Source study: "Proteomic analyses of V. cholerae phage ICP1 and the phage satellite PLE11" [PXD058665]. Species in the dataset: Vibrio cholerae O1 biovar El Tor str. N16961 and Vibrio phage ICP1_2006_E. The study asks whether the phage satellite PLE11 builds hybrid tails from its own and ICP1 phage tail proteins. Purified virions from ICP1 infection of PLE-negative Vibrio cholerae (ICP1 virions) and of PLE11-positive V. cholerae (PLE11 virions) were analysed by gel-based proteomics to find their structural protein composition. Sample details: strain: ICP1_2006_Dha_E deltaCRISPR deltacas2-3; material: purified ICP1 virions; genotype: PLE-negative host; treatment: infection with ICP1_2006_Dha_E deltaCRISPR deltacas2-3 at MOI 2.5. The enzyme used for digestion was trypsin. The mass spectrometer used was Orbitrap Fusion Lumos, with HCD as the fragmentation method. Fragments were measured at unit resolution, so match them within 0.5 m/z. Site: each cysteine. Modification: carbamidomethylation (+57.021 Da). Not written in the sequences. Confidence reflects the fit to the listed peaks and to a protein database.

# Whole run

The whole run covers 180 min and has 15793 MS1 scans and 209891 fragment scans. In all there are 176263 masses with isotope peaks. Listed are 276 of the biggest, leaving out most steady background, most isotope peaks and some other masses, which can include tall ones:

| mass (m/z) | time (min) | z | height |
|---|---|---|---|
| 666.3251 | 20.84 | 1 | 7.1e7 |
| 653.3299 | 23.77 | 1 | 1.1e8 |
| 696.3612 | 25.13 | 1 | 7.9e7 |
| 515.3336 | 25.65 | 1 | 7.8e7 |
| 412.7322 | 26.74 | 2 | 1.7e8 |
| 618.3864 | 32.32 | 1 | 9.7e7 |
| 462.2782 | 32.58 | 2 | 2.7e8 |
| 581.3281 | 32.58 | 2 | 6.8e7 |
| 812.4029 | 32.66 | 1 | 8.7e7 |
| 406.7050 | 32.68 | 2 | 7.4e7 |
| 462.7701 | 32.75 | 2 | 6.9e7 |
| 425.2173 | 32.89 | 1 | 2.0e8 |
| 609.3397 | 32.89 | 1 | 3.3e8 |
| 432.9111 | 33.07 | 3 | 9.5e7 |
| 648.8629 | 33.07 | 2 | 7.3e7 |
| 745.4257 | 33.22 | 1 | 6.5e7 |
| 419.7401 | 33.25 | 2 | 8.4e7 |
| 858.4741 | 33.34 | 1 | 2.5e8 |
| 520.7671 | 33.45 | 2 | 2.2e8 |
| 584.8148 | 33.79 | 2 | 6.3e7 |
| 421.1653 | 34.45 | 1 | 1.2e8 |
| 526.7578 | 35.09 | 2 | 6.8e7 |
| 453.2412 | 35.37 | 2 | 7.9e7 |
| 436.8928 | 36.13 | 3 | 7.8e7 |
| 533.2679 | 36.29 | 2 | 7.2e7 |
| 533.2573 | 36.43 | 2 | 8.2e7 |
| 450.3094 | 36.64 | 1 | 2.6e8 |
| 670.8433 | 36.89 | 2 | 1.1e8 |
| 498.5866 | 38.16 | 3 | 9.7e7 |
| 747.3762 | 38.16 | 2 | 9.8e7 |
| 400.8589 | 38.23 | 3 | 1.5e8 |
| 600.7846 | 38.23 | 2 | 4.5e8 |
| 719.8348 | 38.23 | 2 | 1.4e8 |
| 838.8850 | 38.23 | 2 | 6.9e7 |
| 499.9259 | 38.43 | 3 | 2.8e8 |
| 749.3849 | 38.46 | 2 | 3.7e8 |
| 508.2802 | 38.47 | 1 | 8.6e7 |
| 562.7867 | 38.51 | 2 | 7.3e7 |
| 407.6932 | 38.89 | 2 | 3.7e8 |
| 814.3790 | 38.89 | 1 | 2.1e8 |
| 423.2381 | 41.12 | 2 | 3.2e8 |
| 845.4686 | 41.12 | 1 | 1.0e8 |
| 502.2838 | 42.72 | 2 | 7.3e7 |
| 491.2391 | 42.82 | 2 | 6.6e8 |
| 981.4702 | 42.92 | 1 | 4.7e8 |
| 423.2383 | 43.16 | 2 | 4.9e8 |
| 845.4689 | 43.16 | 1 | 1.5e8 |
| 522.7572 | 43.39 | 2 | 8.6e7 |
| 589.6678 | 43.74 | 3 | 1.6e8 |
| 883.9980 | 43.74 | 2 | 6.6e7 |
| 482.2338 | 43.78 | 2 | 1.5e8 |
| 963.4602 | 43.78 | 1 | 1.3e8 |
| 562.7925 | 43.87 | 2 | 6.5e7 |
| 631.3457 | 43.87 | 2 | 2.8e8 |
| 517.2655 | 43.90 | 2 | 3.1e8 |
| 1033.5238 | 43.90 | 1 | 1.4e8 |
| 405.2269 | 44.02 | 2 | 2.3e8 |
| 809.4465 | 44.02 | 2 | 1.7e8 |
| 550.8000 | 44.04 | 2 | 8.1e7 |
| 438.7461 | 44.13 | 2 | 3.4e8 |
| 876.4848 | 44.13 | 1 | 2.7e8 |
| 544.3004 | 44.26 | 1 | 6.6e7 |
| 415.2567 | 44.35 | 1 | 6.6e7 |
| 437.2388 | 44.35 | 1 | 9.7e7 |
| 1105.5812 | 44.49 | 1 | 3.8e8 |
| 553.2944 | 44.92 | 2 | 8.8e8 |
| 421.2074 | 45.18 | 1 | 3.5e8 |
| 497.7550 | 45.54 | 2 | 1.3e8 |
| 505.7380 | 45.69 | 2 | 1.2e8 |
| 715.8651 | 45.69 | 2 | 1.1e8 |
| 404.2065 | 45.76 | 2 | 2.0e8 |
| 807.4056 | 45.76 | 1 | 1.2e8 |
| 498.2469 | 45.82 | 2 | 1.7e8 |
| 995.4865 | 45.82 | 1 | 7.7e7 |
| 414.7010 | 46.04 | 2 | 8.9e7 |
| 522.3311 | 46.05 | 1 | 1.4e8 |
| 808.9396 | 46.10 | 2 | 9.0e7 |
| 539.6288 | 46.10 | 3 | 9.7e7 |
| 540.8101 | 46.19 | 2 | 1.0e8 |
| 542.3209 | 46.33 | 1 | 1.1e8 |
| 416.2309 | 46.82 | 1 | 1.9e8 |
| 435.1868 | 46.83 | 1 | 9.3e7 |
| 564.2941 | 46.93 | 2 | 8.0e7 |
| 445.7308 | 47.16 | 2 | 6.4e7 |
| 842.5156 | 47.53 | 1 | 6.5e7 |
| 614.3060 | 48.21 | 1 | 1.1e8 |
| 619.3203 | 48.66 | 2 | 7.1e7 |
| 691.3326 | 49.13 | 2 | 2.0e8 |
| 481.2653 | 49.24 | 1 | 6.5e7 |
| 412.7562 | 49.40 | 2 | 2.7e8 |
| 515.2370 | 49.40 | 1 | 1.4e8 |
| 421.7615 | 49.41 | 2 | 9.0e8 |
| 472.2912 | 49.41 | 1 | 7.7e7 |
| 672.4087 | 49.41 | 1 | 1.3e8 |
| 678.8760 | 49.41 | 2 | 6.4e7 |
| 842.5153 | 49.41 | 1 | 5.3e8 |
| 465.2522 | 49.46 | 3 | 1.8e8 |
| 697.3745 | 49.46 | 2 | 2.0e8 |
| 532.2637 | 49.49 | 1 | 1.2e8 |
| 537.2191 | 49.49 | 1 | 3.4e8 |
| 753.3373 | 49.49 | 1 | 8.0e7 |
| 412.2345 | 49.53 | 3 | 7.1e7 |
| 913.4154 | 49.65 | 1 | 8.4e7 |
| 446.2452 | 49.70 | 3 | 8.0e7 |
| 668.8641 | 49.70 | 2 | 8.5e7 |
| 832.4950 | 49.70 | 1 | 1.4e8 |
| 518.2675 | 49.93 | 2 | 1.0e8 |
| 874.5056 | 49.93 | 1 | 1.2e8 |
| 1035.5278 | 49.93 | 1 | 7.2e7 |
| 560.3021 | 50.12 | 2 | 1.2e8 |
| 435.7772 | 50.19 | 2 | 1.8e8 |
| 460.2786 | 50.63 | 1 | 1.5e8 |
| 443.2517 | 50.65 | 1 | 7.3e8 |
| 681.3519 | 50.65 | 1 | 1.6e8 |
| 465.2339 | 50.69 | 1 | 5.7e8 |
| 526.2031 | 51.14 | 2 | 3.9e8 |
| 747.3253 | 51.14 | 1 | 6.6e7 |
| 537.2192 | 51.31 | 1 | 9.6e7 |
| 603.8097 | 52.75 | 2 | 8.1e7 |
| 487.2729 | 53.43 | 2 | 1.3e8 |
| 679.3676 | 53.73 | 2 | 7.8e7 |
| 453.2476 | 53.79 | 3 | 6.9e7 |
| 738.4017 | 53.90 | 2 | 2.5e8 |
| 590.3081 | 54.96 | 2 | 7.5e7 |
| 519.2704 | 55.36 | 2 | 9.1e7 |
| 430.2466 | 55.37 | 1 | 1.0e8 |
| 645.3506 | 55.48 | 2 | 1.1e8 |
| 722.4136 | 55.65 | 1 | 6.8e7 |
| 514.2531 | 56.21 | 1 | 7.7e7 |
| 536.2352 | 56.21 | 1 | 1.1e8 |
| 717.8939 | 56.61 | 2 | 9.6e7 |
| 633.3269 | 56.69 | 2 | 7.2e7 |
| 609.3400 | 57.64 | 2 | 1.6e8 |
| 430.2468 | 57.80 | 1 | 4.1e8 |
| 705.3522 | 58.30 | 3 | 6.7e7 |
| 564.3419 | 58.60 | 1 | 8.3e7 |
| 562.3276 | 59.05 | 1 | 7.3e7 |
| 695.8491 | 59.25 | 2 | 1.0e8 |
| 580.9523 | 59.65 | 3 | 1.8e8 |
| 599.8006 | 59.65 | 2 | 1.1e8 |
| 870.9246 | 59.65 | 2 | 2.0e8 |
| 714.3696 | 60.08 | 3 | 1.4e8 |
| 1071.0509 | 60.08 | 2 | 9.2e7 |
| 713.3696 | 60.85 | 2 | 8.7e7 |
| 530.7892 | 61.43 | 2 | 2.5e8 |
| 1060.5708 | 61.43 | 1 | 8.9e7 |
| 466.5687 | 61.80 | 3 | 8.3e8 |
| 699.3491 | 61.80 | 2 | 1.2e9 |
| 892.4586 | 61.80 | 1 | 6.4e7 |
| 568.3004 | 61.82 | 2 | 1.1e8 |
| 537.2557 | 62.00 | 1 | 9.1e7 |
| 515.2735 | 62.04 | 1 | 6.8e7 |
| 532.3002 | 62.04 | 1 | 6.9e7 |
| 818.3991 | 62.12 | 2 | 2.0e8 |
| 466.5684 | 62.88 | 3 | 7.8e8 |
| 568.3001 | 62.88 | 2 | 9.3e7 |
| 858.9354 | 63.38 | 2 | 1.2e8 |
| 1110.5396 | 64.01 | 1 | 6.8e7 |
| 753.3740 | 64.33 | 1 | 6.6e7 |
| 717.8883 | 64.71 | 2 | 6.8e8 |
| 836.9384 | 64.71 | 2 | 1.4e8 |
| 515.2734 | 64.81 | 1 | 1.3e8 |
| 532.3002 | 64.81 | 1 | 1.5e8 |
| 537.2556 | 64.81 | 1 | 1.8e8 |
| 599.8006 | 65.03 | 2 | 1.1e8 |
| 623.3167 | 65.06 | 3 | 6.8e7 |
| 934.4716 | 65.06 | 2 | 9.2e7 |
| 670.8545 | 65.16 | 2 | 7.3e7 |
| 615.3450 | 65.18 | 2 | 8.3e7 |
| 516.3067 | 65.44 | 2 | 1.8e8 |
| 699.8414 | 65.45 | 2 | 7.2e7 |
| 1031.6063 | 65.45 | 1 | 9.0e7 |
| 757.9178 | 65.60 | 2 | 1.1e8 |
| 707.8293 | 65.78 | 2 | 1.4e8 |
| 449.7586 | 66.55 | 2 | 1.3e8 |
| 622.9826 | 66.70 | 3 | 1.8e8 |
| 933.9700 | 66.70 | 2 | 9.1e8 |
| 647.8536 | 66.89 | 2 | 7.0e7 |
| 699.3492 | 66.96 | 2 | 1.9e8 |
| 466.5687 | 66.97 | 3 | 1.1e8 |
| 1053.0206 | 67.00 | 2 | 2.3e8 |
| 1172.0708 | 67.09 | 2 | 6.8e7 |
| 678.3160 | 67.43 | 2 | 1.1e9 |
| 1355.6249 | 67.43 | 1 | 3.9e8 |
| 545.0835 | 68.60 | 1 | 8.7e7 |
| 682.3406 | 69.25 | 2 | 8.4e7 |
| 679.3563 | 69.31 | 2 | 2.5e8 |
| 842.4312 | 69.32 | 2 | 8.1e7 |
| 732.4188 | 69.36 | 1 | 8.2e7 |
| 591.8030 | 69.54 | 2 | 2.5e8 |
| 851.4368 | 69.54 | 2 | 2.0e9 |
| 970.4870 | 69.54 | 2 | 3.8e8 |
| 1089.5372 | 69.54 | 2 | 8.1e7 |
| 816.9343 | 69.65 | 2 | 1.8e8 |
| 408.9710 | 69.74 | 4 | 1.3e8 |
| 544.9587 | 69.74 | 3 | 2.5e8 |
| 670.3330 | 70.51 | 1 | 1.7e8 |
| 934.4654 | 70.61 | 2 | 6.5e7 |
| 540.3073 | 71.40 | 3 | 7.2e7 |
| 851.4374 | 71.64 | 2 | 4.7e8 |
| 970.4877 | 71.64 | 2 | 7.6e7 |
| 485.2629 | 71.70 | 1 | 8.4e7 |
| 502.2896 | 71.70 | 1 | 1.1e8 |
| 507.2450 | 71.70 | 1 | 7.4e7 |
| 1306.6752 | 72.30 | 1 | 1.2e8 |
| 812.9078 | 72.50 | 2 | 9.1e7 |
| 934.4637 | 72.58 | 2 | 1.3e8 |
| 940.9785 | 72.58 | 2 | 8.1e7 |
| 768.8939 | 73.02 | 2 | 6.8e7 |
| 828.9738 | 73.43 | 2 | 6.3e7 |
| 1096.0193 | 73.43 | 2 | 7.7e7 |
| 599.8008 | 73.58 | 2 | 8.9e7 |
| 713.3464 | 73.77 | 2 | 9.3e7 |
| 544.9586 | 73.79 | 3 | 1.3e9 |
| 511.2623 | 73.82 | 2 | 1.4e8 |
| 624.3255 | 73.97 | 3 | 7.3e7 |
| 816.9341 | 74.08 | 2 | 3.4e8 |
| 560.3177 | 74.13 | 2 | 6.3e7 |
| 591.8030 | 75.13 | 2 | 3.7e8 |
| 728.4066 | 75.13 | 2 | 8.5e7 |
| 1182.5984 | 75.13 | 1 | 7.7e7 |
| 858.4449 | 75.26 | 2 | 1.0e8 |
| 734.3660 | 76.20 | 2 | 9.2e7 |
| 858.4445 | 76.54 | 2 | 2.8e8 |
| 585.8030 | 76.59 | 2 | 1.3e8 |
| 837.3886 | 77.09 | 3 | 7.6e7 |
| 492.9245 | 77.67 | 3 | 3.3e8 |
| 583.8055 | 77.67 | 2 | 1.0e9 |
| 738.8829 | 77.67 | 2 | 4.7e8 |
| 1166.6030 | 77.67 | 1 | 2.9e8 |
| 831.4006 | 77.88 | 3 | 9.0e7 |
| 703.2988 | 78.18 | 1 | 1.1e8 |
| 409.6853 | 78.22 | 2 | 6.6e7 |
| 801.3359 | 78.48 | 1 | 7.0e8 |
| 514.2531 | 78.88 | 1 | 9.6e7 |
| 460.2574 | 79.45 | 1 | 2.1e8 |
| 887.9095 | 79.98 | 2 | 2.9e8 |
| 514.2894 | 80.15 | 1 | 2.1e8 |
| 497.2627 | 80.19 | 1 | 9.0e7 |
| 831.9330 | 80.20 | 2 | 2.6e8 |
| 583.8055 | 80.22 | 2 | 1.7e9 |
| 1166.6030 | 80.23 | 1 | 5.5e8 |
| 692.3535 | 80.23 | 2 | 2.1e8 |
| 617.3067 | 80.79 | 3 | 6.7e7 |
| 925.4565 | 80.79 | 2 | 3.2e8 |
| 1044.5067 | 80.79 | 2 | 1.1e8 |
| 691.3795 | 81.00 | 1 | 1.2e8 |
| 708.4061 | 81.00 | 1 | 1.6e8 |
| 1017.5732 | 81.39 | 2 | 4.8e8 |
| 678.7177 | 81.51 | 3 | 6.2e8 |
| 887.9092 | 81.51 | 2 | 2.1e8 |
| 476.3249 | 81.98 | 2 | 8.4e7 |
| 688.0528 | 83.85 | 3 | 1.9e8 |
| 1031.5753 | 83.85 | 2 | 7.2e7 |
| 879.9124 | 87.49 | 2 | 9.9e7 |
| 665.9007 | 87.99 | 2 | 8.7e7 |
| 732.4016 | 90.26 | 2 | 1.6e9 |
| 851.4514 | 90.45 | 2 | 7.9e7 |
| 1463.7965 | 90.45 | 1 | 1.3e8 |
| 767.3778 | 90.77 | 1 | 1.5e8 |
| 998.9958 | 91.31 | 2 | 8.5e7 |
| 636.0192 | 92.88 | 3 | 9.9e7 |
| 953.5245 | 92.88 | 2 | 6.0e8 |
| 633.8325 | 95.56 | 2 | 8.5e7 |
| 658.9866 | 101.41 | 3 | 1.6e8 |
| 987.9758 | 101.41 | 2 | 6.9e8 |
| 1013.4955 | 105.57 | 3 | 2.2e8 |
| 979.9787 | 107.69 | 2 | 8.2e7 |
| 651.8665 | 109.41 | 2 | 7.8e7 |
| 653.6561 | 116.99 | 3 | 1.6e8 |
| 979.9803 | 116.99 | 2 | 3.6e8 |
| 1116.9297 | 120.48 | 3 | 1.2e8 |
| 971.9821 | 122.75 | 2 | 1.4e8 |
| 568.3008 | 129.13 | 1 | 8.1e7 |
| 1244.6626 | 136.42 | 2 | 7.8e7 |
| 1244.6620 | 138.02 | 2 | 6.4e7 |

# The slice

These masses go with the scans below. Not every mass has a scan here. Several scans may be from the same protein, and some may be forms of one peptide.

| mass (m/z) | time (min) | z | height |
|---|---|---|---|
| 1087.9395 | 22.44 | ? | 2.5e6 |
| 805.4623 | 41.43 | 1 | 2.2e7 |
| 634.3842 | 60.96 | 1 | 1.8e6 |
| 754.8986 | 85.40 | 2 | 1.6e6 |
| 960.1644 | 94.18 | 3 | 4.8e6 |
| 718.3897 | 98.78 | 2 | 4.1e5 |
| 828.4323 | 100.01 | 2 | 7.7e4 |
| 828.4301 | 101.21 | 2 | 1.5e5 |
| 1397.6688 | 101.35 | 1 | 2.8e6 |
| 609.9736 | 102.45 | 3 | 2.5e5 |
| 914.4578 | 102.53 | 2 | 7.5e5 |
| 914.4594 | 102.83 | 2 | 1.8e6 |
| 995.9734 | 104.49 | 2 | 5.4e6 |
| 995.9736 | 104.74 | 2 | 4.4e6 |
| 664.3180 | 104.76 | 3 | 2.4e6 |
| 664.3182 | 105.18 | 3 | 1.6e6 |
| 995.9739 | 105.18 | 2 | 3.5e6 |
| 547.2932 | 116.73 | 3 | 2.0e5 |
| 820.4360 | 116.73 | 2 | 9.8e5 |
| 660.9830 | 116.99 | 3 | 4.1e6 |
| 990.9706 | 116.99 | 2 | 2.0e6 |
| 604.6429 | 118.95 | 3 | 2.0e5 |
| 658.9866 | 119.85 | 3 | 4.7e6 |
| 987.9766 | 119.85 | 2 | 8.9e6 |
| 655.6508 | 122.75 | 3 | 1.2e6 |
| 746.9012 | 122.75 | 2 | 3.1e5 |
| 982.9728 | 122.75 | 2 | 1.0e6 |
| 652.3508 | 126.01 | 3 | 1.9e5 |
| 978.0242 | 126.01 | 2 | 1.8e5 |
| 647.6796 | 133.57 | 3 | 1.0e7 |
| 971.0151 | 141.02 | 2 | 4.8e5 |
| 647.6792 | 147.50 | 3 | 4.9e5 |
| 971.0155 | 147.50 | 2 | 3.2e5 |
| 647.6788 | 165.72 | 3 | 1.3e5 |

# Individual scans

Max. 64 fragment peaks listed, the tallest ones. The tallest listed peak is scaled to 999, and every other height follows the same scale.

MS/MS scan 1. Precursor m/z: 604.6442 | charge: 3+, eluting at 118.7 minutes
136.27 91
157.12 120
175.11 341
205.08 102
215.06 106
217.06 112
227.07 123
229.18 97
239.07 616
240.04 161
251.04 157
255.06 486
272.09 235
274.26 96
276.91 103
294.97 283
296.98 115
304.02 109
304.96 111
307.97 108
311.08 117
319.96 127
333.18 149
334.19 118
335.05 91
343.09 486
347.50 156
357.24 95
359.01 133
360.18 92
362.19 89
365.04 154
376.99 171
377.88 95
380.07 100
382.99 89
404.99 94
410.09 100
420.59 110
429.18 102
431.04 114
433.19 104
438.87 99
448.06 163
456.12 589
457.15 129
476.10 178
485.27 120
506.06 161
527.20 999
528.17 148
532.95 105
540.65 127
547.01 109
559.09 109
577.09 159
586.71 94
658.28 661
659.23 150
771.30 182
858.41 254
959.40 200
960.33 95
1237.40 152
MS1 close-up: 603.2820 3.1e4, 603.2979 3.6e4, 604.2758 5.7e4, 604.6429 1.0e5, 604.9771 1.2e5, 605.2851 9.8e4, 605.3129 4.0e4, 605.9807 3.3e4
Interpreted peaks:
y5	527.20
y6	658.28
y4	456.12
y2-NH3	255.06
y3	343.09
y1	175.11
y8	858.41
y2	272.09
y9	959.40
y7	771.30
b5	476.10
b4	376.99
a5	448.06
y11	1237.40
y6 13C	659.23
y5 13C	528.17
b4-H2O	359.01
y4 13C	457.15
b3	319.96
y9 13C	960.33
Proposed peptide: GDFGVVDYTSLMALAPR
ID confidence: 99%
Protein: Putative major head protein (ORF122, F1D1E5, Vibrio phage ICP1)

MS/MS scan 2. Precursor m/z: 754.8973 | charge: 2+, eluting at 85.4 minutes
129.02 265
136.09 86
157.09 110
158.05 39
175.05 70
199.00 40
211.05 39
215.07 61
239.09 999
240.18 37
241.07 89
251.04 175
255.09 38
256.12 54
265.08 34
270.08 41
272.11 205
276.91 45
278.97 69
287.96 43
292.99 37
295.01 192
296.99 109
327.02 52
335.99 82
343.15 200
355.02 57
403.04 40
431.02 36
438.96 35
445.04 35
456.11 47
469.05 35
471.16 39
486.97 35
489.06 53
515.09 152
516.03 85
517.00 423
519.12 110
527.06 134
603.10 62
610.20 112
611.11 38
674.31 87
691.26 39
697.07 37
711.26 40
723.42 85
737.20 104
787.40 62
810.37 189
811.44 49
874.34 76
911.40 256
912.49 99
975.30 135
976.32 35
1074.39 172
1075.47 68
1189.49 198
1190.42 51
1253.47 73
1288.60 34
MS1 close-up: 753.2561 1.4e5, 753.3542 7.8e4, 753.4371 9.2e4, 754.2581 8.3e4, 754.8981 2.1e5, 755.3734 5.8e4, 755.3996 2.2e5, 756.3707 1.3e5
Against scan 1, the neutral mass is about 303.13 Da lighter. Recurring here: scan 1's y1, y2, y3 and y4.
Interpreted peaks:
b3-NH3	239.09
a2	129.02
y2	272.11
y3	343.15
b2	157.09
y6	674.31
imm. Y	136.09
y8	874.34
y11	1253.47
y1	175.05
y7	787.40
b3	256.12
y4	456.11
y2-NH3	255.09
Proposed peptide: GVVDYTSLM(ox)ALAPR
ID confidence: 99%
Protein: Putative major head protein (ORF122, F1D1E5, Vibrio phage ICP1)

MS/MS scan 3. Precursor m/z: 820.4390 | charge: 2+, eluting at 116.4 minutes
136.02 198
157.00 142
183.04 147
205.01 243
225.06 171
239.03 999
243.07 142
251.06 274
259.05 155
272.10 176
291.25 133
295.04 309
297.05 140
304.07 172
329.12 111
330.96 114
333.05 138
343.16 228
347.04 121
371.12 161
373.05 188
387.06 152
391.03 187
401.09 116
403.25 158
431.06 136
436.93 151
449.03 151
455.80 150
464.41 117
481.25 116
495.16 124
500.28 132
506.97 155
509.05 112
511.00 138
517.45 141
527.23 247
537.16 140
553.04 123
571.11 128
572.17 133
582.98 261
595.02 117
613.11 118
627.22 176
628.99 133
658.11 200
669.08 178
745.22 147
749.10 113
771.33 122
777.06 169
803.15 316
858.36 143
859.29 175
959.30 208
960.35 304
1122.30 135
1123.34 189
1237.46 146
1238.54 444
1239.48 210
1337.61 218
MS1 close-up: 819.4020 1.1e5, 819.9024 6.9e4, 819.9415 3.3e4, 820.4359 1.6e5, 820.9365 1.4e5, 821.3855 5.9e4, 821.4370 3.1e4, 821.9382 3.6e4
Compared with scan 1, the neutral mass is about 172.05 Da lighter. Recurring here: that scan's y2, y3, y5, y7, y8 and y11. Moved by the same mass: that scan's b4 to 205.01 (b2 here), b5 to 304.07 (b3 here).
Interpreted peaks:
y5	527.23
b2	205.01
y3	343.16
imm. Y	136.02
y2	272.10
b3	304.07
b4	403.25
y11	1237.46
y8	858.36
y1-H2O	157.00
y7	771.33
Proposed peptide: FGVVDYTSLMALAPR
ID confidence: 99%
Protein: Putative major head protein (ORF122, F1D1E5, Vibrio phage ICP1)

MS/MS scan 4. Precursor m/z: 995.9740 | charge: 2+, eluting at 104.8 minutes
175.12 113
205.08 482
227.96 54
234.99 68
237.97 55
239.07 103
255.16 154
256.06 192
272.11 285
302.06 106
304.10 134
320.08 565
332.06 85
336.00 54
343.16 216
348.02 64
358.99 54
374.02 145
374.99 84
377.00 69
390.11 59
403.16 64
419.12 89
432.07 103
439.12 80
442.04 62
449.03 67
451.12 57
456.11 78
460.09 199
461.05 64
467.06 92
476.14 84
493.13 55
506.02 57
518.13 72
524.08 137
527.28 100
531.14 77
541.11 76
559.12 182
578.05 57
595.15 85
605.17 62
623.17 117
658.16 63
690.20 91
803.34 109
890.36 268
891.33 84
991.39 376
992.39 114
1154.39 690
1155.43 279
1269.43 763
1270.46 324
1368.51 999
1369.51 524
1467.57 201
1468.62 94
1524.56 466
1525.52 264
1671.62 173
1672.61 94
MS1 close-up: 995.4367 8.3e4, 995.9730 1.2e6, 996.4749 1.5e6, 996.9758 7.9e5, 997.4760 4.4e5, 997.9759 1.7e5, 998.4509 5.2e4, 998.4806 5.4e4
Against scan 2, this peptide measures about 482.15 Da heavier. Recurring here: scan 2's y1, y2, y3 and y4. Moved by the same mass: scan 2's y7 to 1269.43 (y11 here).
Interpreted peaks:
y12	1368.51
y11	1269.43
y10	1154.39
b3	320.08
y12 13C	1369.51
b2	205.08
y14	1524.56
y9	991.39
y11 13C	1270.46
y2	272.11
y10 13C	1155.43
y8	890.36
y14 13C	1525.52
y3	343.16
y13	1467.57
y15	1671.62
y2-NH3 or y5-H2O++	255.16
b5	524.08
b6	623.17
y9 13C	992.39
y1	175.12
y7	803.34
b3-H2O	302.06
y5	527.28
y15 13C	1672.61
y13 13C	1468.62
b4	467.06
y6	690.20
a6	595.15
y8 13C	891.33
a4 or y4-NH3	439.12
y4	456.11
b4-H2O	449.03
b6-H2O	605.17
b5-H2O	506.02
y10++	578.05
Proposed peptide: M(ox)GDFGVVDYTSLM(diox)ALAPR
ID confidence: 85%
Protein: Putative major head protein (ORF122, F1D1E5, Vibrio phage ICP1)

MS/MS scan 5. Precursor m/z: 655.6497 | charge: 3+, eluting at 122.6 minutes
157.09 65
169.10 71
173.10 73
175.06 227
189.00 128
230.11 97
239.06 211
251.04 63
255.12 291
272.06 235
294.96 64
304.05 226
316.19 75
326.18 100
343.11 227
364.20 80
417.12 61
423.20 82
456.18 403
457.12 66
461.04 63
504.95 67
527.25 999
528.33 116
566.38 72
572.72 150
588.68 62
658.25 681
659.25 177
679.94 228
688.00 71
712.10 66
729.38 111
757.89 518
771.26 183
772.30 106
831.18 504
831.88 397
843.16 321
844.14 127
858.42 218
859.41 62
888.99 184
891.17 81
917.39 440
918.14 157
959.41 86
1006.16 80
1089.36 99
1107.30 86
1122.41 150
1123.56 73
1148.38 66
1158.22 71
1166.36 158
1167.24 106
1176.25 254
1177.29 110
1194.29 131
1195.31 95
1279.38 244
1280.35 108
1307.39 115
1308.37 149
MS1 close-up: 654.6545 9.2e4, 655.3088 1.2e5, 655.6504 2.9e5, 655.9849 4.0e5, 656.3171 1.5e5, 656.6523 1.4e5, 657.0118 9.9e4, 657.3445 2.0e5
Compared with scan 1, this peptide measures about 153.02 Da heavier. The peaks in common include scan 1's y2, y3, y4, y5, y6, y7, y8 and y9.
Interpreted peaks:
y5	527.25
y6	658.25
y14++	757.89
y15++	831.18
y17++	917.39
y4	456.18
b8	843.16
y2	272.06
y12++	679.94
y3	343.11
y1	175.06
b3	304.05
y8	858.42
y16++	888.99
y7	771.26
y6 13C	659.25
y10	1122.41
b11	1194.29
b2	189.00
b8 13C	844.14
y5 13C	528.33
b12	1307.39
y13++	729.38
y7 13C	772.30
y3-NH3	326.18
b10-H2O	1089.36
b11 13C	1195.31
b10	1107.30
y9	959.41
b9	1006.16
y10 13C	1123.56
y4 13C	457.12
y1-H2O	157.09
y8 13C	859.41
b11-H2O++	588.68
Proposed peptide: MGDFGVVDYTSLMALAPR, carrying a sodium ion in place of a proton (+21.982 Da) at an undetermined site
ID confidence: 90%
Protein: Putative major head protein (ORF122, F1D1E5, Vibrio phage ICP1)

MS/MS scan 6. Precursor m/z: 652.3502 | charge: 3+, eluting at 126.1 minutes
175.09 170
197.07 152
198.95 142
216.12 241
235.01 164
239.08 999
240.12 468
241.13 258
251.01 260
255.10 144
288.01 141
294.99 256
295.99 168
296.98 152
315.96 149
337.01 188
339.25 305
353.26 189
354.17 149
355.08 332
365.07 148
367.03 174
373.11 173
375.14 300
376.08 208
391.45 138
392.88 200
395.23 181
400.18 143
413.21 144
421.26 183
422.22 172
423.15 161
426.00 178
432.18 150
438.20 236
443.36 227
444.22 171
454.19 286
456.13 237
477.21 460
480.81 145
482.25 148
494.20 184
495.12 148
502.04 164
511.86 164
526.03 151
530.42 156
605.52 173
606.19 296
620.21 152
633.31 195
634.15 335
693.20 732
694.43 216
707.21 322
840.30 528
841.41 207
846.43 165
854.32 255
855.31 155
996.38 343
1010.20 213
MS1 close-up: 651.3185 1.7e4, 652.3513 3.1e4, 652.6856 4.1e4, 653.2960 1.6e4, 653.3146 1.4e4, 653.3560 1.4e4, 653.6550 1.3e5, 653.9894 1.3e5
Interpreted peaks:
b4++ or y4++	239.08
y6	693.20
y7	840.30
y4 or b4	477.21
y9	996.38
y5	606.19
b2	216.12
y7 13C	841.41
y3-NH3	373.11
y1	175.09
b7	846.43
Proposed peptide: SKNFLE(me)LLGVFSESNTR
ID confidence: 85%
Protein: Putative major head protein (ORF122, F1D1E5, Vibrio phage ICP1)

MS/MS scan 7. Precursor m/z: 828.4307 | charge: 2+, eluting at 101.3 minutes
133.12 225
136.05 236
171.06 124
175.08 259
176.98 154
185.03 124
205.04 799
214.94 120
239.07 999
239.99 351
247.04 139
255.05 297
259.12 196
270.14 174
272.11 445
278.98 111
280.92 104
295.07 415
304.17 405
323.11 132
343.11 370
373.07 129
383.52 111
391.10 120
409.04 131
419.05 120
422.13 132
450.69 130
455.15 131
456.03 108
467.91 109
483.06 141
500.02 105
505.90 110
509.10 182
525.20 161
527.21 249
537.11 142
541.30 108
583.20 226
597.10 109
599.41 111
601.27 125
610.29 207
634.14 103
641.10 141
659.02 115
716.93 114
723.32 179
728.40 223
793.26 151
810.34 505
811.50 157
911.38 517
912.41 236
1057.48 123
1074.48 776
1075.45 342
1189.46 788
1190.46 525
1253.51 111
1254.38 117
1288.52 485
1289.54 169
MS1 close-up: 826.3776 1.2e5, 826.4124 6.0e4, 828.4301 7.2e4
Relative to scan 3, this peptide measures about 15.98 Da heavier. Shared peaks include scan 3's b2, b3, y2, y3 and y5. Shifted by that mass: scan 3's y11 to 1253.51.
Interpreted peaks:
b2	205.04
y2	272.11
b3	304.17
y3	343.11
y2-NH3	255.05
y1	175.08
y5	527.21
imm. Y	136.05
a2	176.98
y11	1253.51
Proposed peptide: FGVVDYTSLM(ox)ALAPR
ID confidence: 99%
Protein: Putative major head protein (ORF122, F1D1E5, Vibrio phage ICP1)

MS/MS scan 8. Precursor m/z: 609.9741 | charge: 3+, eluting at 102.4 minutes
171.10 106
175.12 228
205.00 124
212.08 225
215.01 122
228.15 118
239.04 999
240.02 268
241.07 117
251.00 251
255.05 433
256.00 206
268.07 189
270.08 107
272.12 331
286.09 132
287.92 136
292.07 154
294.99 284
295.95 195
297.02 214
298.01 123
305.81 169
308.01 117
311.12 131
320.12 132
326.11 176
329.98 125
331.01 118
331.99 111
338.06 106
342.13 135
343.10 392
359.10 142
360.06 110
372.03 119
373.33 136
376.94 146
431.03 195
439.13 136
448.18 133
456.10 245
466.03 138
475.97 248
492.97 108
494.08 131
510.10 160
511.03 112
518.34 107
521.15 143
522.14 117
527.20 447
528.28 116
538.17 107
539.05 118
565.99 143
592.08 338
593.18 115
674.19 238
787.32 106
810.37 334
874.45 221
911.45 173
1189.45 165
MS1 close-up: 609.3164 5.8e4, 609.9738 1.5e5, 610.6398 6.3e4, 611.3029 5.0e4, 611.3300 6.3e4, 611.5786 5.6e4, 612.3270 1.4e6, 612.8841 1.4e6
Against scan 1, the neutral mass is about 15.99 Da heavier. The peaks in common include that scan's b3, b4, b5, y1, y2, y3, y4 and y5. Moved by the same mass: scan 1's y6 to 674.19, y7 to 787.32, y8 to 874.45.
Interpreted peaks:
y5	527.20
y2-NH3	255.05
y3	343.10
y2	272.12
b5	475.97
y4	456.10
y6	674.19
y1	175.12
y8	874.45
y3-NH3	326.11
a3	292.07
b4	376.94
b10++	521.15
b4-H2O	359.10
y4-NH3	439.13
b3	320.12
y5 13C	528.28
y7	787.32
Proposed peptide: GDFGVVDYTSLM(ox)ALAPR
ID confidence: 99%
Protein: Putative major head protein (ORF122, F1D1E5, Vibrio phage ICP1)

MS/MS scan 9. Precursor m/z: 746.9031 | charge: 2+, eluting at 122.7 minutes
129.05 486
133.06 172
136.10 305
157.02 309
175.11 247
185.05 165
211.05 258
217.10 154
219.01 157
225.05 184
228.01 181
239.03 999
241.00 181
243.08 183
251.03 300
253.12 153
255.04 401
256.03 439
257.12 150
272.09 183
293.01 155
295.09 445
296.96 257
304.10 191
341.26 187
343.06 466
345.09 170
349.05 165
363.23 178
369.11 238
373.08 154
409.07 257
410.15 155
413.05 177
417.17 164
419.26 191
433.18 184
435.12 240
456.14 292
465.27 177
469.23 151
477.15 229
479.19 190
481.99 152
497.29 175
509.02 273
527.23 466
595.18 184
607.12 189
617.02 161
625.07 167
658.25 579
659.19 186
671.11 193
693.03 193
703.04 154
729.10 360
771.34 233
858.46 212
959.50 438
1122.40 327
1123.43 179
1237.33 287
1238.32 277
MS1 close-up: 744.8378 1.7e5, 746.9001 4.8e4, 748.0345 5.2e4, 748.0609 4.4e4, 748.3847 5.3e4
Against scan 2, the neutral mass is about 15.99 Da lighter. Shared peaks include that scan's b2, b3, y1, y2, y3 and y4. Moved by the same mass: scan 2's y6 to 658.25, y7 to 771.34, y8 to 858.46.
Interpreted peaks:
y6	658.25
a2	129.05
y3	343.06
y5	527.23
b3	256.03
y9	959.50
y2-NH3	255.04
y10	1122.40
b2	157.02
imm. Y	136.10
y4	456.14
y1	175.11
y7	771.34
y8	858.46
a6	607.12
y6 13C	659.19
y2	272.09
a3	228.01
y10 13C	1123.43
Proposed peptide: GVVDYTSLMALAPR
ID confidence: 99%
Protein: Putative major head protein (ORF122, F1D1E5, Vibrio phage ICP1)

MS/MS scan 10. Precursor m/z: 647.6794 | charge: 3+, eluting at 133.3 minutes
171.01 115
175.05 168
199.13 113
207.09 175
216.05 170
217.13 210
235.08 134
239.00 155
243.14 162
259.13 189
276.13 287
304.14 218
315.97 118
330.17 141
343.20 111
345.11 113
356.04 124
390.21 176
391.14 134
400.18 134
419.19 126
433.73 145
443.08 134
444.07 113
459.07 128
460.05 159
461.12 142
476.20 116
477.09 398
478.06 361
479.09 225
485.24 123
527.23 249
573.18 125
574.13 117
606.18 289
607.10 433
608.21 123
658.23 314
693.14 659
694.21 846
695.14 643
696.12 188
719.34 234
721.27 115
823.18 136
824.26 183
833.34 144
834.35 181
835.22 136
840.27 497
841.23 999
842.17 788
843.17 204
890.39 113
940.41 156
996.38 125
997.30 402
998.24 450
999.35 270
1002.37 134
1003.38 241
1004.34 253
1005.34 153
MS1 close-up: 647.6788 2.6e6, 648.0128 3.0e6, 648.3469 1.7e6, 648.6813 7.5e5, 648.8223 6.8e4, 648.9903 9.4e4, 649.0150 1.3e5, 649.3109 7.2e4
Compared with scan 6, the neutral mass is about 14.01 Da lighter. Shared peaks include that scan's b2, y1, y5, y6, y7 and y9.
Interpreted peaks:
y6	693.14
y7	840.27
y4 or b4	477.09
y5	606.18
y2	276.13
b6	719.34
y3	390.21
b2	216.05
y1	175.05
b4-NH3 or y4-NH3	460.05
b4++ or y4++	239.00
b15++	833.34
b3	330.17
b9	1002.37
b4-H2O or y4-H2O	459.07
b5-NH3	573.18
y9	996.38
Proposed peptide: SKNFLELLGVFSESNTR
ID confidence: 99%
Protein: Putative major head protein (ORF122, F1D1E5, Vibrio phage ICP1)

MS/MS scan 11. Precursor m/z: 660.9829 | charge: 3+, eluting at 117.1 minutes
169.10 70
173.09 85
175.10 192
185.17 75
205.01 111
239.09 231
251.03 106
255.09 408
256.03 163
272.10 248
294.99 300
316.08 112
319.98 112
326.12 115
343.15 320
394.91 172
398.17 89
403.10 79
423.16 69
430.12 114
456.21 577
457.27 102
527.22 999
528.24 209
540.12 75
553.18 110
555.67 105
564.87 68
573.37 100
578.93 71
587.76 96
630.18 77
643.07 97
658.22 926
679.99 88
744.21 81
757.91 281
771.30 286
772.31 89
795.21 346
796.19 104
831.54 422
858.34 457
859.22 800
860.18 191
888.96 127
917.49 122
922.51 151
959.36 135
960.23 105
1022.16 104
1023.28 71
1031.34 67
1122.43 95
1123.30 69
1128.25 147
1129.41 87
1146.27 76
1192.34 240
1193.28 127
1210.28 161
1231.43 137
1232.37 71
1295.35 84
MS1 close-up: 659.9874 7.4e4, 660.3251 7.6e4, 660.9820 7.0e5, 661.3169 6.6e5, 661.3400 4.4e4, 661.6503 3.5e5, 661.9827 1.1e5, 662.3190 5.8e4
Compared with scan 5, the neutral mass is about 16.00 Da heavier. The peaks in common include that scan's y8, y9, y10, y12++, y14++, y15++, y16++ and y17++. Shifted by that mass: that scan's b2 to 205.01, b3 to 319.98, b8 to 859.22, b9 to 1022.16, b11 to 1210.28.
Interpreted peaks:
y5	527.22
y6	658.22
b8	859.22
y4	456.21
y8	858.34
y15++	831.54
y2-NH3	255.09
y3	343.15
y7	771.30
y14++	757.91
y2	272.10
b11-H2O	1192.34
y5 13C	528.24
y1	175.10
b8 13C	860.18
b11	1210.28
y9	959.36
b11-H2O 13C	1193.28
y16++	888.96
y17++	917.49
y3-NH3	326.12
b8++ or y8++	430.12
b3	319.98
b2	205.01
y9 13C	960.23
b9	1022.16
y4 13C	457.27
y10	1122.43
y7 13C	772.31
y12++	679.99
y11++	630.18
b9 13C	1023.28
Proposed peptide: M(ox)GDFGVVDYTSLMALAPR with a sodium ion in place of a proton (+21.982 Da) (unlocalised)
ID confidence: 90%
Protein: Putative major head protein (ORF122, F1D1E5, Vibrio phage ICP1)

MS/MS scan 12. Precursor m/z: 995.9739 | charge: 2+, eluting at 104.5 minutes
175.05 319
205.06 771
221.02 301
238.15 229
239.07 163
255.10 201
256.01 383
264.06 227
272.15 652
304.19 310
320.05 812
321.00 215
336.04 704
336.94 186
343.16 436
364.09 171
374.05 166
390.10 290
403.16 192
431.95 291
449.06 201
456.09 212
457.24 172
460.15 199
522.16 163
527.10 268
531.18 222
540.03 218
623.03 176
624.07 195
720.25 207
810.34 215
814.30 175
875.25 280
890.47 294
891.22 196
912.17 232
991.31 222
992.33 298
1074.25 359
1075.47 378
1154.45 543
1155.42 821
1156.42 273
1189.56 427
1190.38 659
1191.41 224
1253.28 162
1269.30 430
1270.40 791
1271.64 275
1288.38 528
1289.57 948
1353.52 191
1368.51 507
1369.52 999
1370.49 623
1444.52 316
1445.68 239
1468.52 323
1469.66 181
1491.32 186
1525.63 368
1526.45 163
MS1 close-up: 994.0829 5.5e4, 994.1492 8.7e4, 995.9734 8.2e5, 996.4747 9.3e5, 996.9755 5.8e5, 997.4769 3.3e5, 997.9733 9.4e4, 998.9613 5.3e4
The same precursor as scan 4 and at about the same time. Recurring here: that scan's b3, y1, y2, y3, y4, y8, y10 and y12.
Interpreted peaks:
b3	320.05
b2	205.06
y2	272.15
y10	1154.45
y12	1368.51
y3	343.16
y1	175.05
y8	890.47
y4	456.09
y2-NH3	255.10
b4-H2O	449.06
Proposed peptide: M(ox)GDFGVVDYTSLM(diox)ALAPR
ID confidence: 90%
Protein: Putative major head protein (ORF122, F1D1E5, Vibrio phage ICP1)

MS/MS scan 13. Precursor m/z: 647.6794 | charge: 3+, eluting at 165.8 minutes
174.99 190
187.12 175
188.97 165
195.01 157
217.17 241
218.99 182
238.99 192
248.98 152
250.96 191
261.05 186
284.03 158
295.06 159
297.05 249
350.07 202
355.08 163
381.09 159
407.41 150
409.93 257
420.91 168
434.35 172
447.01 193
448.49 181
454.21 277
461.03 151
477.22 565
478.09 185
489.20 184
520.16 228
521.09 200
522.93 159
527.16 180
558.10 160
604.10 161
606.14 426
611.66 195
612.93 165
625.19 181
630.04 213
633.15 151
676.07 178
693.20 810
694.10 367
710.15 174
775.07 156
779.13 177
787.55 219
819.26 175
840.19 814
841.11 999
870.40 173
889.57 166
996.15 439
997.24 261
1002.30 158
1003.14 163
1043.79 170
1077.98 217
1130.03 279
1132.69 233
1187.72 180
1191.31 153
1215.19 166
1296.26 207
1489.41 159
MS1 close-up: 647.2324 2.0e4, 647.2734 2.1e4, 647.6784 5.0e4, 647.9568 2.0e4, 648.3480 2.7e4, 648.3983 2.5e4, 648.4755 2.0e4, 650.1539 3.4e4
The same precursor as scan 10, but 32 min later. The peaks in common include that scan's b9, y1, y5, y6, y7 and y9.
Interpreted peaks:
y7	840.19
y6	693.20
y4 or b4	477.22
y9	996.15
y5	606.14
y6 13C	694.10
y9 13C	997.24
y11++	611.66
b4++ or y4++	238.99
y1	174.99
b11++	625.19
y12++ or y6-NH3	676.07
b9	1002.30
Proposed peptide: SKNFLELLGVFSESNTR
ID confidence: 99%
Protein: Putative major head protein (ORF122, F1D1E5, Vibrio phage ICP1)

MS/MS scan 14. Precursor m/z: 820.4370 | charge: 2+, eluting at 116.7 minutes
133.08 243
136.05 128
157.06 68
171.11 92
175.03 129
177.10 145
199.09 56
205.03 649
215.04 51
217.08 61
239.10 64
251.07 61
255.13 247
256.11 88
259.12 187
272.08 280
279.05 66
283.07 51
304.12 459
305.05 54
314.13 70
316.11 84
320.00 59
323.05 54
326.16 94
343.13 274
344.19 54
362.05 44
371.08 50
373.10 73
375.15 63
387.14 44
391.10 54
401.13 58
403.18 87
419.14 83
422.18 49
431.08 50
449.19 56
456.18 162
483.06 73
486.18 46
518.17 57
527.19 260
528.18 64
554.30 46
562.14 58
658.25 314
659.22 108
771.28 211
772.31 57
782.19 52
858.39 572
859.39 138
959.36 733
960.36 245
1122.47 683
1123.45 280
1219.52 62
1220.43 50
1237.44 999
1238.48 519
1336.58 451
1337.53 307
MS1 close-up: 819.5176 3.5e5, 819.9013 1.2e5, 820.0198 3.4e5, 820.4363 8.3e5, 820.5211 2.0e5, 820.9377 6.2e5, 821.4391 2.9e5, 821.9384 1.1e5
The same precursor as scan 3 and at about the same time. The peaks in common include scan 3's b3, b4, y2, y3, y5, y7, y8 and y11.
Interpreted peaks:
y11	1237.44
y9	959.36
y10	1122.47
b2	205.03
y8	858.39
y11 13C	1238.48
b3	304.12
y12	1336.58
y6	658.25
y12 13C	1337.53
y10 13C	1123.45
y2	272.08
y3	343.13
y5	527.19
y9 13C	960.36
y7	771.28
y4	456.18
a2	177.10
y8 13C	859.39
y1	175.03
imm. Y	136.05
y6 13C	659.22
y3-NH3	326.16
b4	403.18
y1-H2O	157.06
y5 13C	528.18
a4	375.15
y11-H2O	1219.52
b5	518.17
y7 13C	772.31
b7	782.19
Proposed peptide: FGVVDYTSLMALAPR
ID confidence: 99%
Protein: Putative major head protein (ORF122, F1D1E5, Vibrio phage ICP1)

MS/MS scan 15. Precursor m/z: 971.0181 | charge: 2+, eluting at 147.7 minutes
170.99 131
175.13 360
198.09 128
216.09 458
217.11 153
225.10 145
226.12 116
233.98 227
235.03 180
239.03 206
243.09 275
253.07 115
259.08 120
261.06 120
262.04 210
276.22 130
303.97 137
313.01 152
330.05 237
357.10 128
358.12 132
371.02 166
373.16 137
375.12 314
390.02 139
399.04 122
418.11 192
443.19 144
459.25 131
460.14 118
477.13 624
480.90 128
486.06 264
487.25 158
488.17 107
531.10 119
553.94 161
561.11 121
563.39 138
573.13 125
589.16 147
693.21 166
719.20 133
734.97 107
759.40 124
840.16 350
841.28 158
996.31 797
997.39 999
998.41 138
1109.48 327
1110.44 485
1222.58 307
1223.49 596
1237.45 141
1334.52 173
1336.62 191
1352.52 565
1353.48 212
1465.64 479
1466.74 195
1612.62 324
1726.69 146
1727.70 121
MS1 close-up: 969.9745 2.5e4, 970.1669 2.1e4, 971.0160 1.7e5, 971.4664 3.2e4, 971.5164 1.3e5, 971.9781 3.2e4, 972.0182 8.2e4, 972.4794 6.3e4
Same neutral mass as scan 10, at another charge, but 14 min later. The peaks in common include that scan's b2, b3, b6, y1, y3, y6, y7 and y9.
Interpreted peaks:
y9	996.31
y4 or b4	477.13
b2	216.09
y1	175.13
y7	840.16
y10	1109.48
y11	1222.58
b3	330.05
y12-NH3	1334.52
y6	693.21
y7 13C	841.28
b3-NH3	313.01
y5-NH3	589.16
y3	390.02
y3-NH3	373.16
b6	719.20
b4-H2O or y4-H2O	459.25
b2-H2O	198.09
b5-NH3	573.13
y2-NH3	259.08
Proposed peptide: SKNFLELLGVFSESNTR
ID confidence: 98%
Protein: Putative major head protein (ORF122, F1D1E5, Vibrio phage ICP1)

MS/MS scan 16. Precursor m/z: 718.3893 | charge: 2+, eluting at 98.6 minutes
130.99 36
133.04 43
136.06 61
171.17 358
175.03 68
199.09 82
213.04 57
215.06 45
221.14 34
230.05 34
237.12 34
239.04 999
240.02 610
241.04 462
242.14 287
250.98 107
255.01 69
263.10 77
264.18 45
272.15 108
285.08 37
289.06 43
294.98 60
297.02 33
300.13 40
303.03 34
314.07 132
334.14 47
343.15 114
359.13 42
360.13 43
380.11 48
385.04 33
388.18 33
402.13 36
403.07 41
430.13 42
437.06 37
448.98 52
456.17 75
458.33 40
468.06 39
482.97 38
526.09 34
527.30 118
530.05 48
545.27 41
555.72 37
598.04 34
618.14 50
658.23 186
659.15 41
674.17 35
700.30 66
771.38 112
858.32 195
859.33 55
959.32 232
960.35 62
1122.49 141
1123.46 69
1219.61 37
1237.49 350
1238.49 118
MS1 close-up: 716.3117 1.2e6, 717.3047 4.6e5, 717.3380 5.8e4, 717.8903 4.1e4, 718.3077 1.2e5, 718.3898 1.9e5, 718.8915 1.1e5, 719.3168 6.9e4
Against scan 9, the neutral mass is about 57.03 Da lighter. Recurring here: scan 9's y3, y4, y5, y6, y7, y8, y9 and y10. Moved by the same mass: scan 9's b3 to 199.09 (b2 here).
Interpreted peaks:
a2	171.17
y11	1237.49
y9	959.32
y8	858.32
y6	658.23
y10	1122.49
b3	314.07
y5	527.30
y11 13C	1238.49
y3	343.15
y7	771.38
y2	272.15
b2	199.09
y4	456.17
y10 13C	1123.46
y2-NH3	255.01
y1	175.03
y9 13C	960.35
imm. Y	136.06
y8 13C	859.33
y6 13C	659.15
y11-H2O	1219.61
Proposed peptide: VVDYTSLMALAPR
ID confidence: 99%
Protein: Putative major head protein (ORF122, F1D1E5, Vibrio phage ICP1)

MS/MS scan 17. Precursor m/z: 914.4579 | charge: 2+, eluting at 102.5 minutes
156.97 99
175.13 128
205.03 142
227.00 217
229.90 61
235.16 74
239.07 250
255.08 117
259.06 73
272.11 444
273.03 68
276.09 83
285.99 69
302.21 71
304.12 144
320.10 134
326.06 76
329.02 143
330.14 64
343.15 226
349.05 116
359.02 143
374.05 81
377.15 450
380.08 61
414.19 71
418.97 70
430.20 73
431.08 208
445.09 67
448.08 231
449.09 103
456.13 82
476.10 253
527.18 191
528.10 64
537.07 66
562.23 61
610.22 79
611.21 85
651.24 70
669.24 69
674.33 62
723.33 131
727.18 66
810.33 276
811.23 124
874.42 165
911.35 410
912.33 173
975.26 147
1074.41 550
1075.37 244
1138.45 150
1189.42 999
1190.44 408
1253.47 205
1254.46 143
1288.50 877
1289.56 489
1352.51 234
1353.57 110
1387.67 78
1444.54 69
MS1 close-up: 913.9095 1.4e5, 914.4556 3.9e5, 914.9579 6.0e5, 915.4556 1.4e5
The same neutral mass as scan 8, at another charge and at about the same time. Shared peaks include that scan's b5, y1, y2, y3, y4, y5, y6 and y8.
Interpreted peaks:
b4	377.15
y2	272.11
b5	476.10
y12	1352.51
a5	448.08
y3	343.15
y11	1253.47
y5	527.18
y8	874.42
y10	1138.45
y9	975.26
y11 13C	1254.46
b4-H2O	359.02
b3	320.10
y1	175.13
y2-NH3	255.08
a4	349.05
y12 13C	1353.57
y1-H2O	156.97
y4	456.13
y3-NH3	326.06
b3-H2O	302.21
y5 13C	528.10
y6	674.33
Proposed peptide: GDFGVVDYTSLM(ox)ALAPR
ID confidence: 99%
Protein: Putative major head protein (ORF122, F1D1E5, Vibrio phage ICP1)

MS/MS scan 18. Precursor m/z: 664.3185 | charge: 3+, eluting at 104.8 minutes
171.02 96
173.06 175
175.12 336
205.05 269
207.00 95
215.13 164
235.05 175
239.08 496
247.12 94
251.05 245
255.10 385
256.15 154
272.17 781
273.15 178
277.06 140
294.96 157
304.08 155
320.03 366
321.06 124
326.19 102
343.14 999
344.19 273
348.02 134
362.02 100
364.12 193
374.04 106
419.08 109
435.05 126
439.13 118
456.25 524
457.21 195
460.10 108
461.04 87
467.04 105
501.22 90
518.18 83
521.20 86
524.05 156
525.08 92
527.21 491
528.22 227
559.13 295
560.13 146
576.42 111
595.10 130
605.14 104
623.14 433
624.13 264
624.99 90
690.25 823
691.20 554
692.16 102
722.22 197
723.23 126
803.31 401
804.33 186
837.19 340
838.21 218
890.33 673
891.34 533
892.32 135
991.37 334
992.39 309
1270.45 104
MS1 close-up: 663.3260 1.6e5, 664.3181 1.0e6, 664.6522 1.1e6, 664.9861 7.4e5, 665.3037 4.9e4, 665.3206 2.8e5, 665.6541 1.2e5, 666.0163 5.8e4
Same neutral mass as scan 4, in a different charge state and at about the same time. The peaks in common include that scan's y2, y3, y4, y5, y6, y7, y8 and y9.
Interpreted peaks:
y3	343.14
y6	690.25
y2	272.17
y8	890.33
y4	456.25
y5	527.21
b6	623.14
y7	803.31
b3	320.03
b8	837.19
y1	175.12
y9	991.37
b2	205.05
y5 13C	528.22
b8 13C	838.21
b7	722.22
y4 13C	457.21
y7 13C	804.33
b5	524.05
b11++ or a6	595.10
y4-NH3 or a4	439.13
b4	467.04
b6-H2O	605.14
Proposed peptide: M(ox)GDFGVVDYTSLM(diox)ALAPR
ID confidence: 90%
Protein: Putative major head protein (ORF122, F1D1E5, Vibrio phage ICP1)

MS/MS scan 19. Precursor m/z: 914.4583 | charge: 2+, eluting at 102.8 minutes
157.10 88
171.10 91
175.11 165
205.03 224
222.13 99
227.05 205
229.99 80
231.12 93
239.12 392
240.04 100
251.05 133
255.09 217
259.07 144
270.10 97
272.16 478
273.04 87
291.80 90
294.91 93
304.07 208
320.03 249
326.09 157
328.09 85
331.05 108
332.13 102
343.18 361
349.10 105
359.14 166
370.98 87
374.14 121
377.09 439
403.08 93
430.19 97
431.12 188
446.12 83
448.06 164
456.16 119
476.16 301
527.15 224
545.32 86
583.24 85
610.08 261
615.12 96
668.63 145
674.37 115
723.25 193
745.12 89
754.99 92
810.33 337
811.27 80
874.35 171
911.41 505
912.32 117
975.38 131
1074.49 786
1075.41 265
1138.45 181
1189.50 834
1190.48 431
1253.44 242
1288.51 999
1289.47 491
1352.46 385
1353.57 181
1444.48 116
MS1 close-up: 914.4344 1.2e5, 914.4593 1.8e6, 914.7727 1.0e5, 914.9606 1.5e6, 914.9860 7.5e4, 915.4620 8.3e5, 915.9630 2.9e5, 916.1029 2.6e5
Same precursor as scan 17 and at about the same time. Shared peaks include that scan's y4, y5, y6, y8, y9, y10, y11 and y12.
Interpreted peaks:
y2	272.16
b4	377.09
y12	1352.46
y3	343.18
b5	476.16
b3	320.03
y11	1253.44
y5	527.15
y2-NH3	255.09
y10	1138.45
y12 13C	1353.57
y8	874.35
b4-H2O	359.14
y1	175.11
a5	448.06
y3-NH3	326.09
y9	975.38
y4	456.16
y6	674.37
a4	349.10
y14++	754.99
y1-H2O	157.10
Proposed peptide: GDFGVVDYTSLM(ox)ALAPR
ID confidence: 99%
Protein: Putative major head protein (ORF122, F1D1E5, Vibrio phage ICP1)

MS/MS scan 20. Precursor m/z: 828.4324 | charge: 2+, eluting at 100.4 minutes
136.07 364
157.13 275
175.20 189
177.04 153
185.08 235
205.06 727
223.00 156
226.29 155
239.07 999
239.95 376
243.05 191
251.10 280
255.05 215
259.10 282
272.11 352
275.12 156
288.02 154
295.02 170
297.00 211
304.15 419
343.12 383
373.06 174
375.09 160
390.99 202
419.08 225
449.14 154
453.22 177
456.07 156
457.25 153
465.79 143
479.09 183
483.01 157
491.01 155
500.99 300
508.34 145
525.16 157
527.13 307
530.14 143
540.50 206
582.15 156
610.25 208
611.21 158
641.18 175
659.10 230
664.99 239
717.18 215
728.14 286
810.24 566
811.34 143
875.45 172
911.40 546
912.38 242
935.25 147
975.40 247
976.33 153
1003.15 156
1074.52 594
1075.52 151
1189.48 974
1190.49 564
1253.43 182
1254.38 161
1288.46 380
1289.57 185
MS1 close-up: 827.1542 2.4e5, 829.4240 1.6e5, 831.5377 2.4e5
Same precursor as scan 7. The peaks in common include that scan's b2, b3, y1, y2, y3, y5 and y11.
Interpreted peaks:
b2	205.06
b3	304.15
y3	343.12
imm. Y	136.07
y2	272.11
y5	527.13
y1-H2O	157.13
y9	975.40
y2-NH3	255.05
y1	175.20
y11	1253.43
y11 13C	1254.38
a4	375.09
y9 13C	976.33
a2	177.04
Proposed peptide: FGVVDYTSLM(ox)ALAPR
ID confidence: 99%
Protein: Putative major head protein (ORF122, F1D1E5, Vibrio phage ICP1)

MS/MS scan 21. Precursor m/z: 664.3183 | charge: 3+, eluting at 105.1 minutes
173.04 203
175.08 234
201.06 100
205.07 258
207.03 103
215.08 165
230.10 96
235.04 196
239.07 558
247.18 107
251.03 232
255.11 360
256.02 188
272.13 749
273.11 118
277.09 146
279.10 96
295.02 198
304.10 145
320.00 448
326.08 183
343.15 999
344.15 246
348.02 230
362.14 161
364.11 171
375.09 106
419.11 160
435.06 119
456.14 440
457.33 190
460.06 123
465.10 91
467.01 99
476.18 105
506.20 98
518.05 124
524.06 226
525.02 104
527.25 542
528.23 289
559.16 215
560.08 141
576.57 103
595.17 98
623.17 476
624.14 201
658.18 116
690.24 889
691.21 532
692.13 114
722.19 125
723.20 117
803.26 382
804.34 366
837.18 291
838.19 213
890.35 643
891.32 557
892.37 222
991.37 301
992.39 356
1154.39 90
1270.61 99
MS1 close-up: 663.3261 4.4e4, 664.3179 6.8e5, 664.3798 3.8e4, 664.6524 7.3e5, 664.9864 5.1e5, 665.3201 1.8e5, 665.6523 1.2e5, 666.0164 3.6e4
The same neutral mass as scan 12, at another charge. Recurring here: scan 12's b2, b3, y1, y2, y3, y4, y8 and y10.
Interpreted peaks:
y3	343.15
y6	690.24
y2	272.13
y8	890.35
y5	527.25
b6	623.17
b3	320.00
y4	456.14
y7	803.26
y9	991.37
b8	837.18
b2	205.07
y1	175.08
b5	524.06
b6 13C	624.14
y3-NH3	326.08
b7	722.19
prec-H2O+++	658.18
b5 13C	525.02
b4	467.01
a6 or b11++	595.17
y10	1154.39
Proposed peptide: M(ox)GDFGVVDYTSLM(diox)ALAPR
ID confidence: 90%
Protein: Putative major head protein (ORF122, F1D1E5, Vibrio phage ICP1)

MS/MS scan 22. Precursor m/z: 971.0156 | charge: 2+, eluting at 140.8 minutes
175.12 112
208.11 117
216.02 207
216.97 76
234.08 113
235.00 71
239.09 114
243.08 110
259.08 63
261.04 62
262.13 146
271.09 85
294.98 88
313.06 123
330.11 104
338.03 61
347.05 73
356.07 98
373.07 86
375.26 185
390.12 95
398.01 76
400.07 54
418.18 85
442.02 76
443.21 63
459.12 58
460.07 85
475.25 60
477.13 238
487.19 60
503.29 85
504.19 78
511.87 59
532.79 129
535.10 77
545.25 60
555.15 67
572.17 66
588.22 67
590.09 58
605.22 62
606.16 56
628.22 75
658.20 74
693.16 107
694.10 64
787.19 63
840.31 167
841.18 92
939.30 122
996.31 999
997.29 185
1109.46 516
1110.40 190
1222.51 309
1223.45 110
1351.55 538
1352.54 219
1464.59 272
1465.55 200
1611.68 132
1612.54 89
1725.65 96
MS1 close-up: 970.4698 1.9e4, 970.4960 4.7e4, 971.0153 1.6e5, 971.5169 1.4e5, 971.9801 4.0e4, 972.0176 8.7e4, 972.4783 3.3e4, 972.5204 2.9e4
Same neutral mass as scan 10, in a different charge state, but 7 min later. Recurring here: scan 10's b2, b3, y1, y3, y5, y6, y7 and y9.
Interpreted peaks:
y9	996.31
y12	1351.55
y10	1109.46
y11	1222.51
y13 or b13	1464.59
y4 or b4	477.13
y12 13C	1352.54
b2	216.02
y10 13C	1110.40
y9 13C	997.29
y7	840.31
y14	1611.68
b3-NH3	313.06
y8	939.30
y1	175.12
y11 13C	1223.45
y6	693.16
b3	330.11
y15	1725.65
y3	390.12
y7 13C	841.18
y14 13C	1612.54
y3-NH3	373.07
b4-NH3 or y4-NH3	460.07
y10++	555.15
y5-H2O	588.22
b5-H2O	572.17
y2-NH3	259.08
b5	590.09
y5	606.16
Proposed peptide: SKNFLELLGVFSESNTR
ID confidence: 99%
Protein: Putative major head protein (ORF122, F1D1E5, Vibrio phage ICP1)

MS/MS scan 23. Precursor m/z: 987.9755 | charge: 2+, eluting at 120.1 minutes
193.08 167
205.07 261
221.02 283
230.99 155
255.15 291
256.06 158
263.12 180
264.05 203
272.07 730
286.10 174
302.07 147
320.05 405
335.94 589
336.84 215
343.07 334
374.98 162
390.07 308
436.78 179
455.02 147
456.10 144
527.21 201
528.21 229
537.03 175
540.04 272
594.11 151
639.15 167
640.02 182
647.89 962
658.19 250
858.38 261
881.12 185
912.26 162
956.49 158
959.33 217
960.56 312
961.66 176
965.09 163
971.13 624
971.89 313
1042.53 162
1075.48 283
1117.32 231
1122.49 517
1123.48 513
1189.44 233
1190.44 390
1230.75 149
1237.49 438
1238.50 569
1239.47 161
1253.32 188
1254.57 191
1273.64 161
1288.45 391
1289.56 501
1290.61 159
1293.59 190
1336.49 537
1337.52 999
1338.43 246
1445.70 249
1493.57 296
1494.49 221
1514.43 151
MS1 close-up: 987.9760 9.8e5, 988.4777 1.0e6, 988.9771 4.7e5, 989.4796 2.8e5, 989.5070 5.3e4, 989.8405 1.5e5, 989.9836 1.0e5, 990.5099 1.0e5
Against scan 21, this peptide measures about 16.00 Da lighter. Shared peaks include scan 21's y2, y3 and y5.
Interpreted peaks:
y2	272.07
b3	335.94
y12	1336.49
y10	1122.49
y11	1237.49
y3	343.07
b2	221.02
b5	540.04
y8	858.38
y6	658.19
b10	1117.32
y9	959.33
y5	527.21
b6	639.15
a2	193.08
a4	455.02
Proposed peptide: M(diox)GDFGVVDYTSLMALAPR
ID confidence: 85%
Protein: Putative major head protein (ORF122, F1D1E5, Vibrio phage ICP1)

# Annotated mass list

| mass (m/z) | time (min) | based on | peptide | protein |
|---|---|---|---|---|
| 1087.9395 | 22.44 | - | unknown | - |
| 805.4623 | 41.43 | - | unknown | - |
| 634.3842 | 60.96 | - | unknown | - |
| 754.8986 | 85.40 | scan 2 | GVVDYTSLM(ox)ALAPR | ORF122 |
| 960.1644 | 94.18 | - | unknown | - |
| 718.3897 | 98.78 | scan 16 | VVDYTSLMALAPR | ORF122 |
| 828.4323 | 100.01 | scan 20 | FGVVDYTSLM(ox)ALAPR | ORF122 |
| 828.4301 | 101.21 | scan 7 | FGVVDYTSLM(ox)ALAPR | ORF122 |
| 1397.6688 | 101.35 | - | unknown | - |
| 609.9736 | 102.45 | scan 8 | GDFGVVDYTSLM(ox)ALAPR | ORF122 |
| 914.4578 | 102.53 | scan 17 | GDFGVVDYTSLM(ox)ALAPR | ORF122 |
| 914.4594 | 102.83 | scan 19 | GDFGVVDYTSLM(ox)ALAPR | ORF122 |
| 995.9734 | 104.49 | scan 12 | M(ox)GDFGVVDYTSLM(diox)ALAPR | ORF122 |
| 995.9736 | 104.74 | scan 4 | M(ox)GDFGVVDYTSLM(diox)ALAPR | ORF122 |
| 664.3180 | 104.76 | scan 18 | M(ox)GDFGVVDYTSLM(diox)ALAPR | ORF122 |
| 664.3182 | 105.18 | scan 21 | M(ox)GDFGVVDYTSLM(diox)ALAPR | ORF122 |
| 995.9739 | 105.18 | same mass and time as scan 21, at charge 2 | M(ox)GDFGVVDYTSLM(diox)ALAPR | ORF122 |
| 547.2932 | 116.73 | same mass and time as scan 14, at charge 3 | FGVVDYTSLMALAPR | ORF122 |
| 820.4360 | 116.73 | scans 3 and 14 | FGVVDYTSLMALAPR | ORF122 |
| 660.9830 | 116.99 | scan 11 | M(ox)GDFGVVDYTSLMALAPR, carrying a sodium ion in place of a proton (+21.982 Da) at an undetermined site | ORF122 |
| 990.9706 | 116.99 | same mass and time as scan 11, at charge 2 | M(ox)GDFGVVDYTSLMALAPR and a sodium ion in place of a proton (+21.982 Da), position not fixed by the fragments | ORF122 |
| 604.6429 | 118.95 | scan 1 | GDFGVVDYTSLMALAPR | ORF122 |
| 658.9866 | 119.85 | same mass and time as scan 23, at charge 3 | M(diox)GDFGVVDYTSLMALAPR | ORF122 |
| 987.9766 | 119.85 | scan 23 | M(diox)GDFGVVDYTSLMALAPR | ORF122 |
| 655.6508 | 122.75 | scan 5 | MGDFGVVDYTSLMALAPR, carrying a sodium ion in place of a proton (+21.982 Da) at an undetermined site | ORF122 |
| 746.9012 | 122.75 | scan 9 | GVVDYTSLMALAPR | ORF122 |
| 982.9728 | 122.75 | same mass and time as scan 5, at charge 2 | MGDFGVVDYTSLMALAPR, carrying a sodium ion in place of a proton (+21.982 Da) at an undetermined site | ORF122 |
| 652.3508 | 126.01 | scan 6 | SKNFLE(me)LLGVFSESNTR | ORF122 |
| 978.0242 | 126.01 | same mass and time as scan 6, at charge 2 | SKNFLE(me)LLGVFSESNTR | ORF122 |
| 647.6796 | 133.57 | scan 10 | SKNFLELLGVFSESNTR | ORF122 |
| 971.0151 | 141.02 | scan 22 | SKNFLELLGVFSESNTR | ORF122 |
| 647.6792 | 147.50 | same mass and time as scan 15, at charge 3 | SKNFLELLGVFSESNTR | ORF122 |
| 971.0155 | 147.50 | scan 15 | SKNFLELLGVFSESNTR | ORF122 |
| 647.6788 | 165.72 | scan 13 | SKNFLELLGVFSESNTR | ORF122 |

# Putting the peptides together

- Scans 1, 2, 3, 4, 5, 6, 7, 8, 9, 10, 11, 12, 13, 14, 15, 16, 17, 18, 19, 20, 21, 22 and 23: 6 peptides of Putative major head protein (ORF122, F1D1E5, Vibrio phage ICP1). These scans cover residues 4-38 of its 339 residues.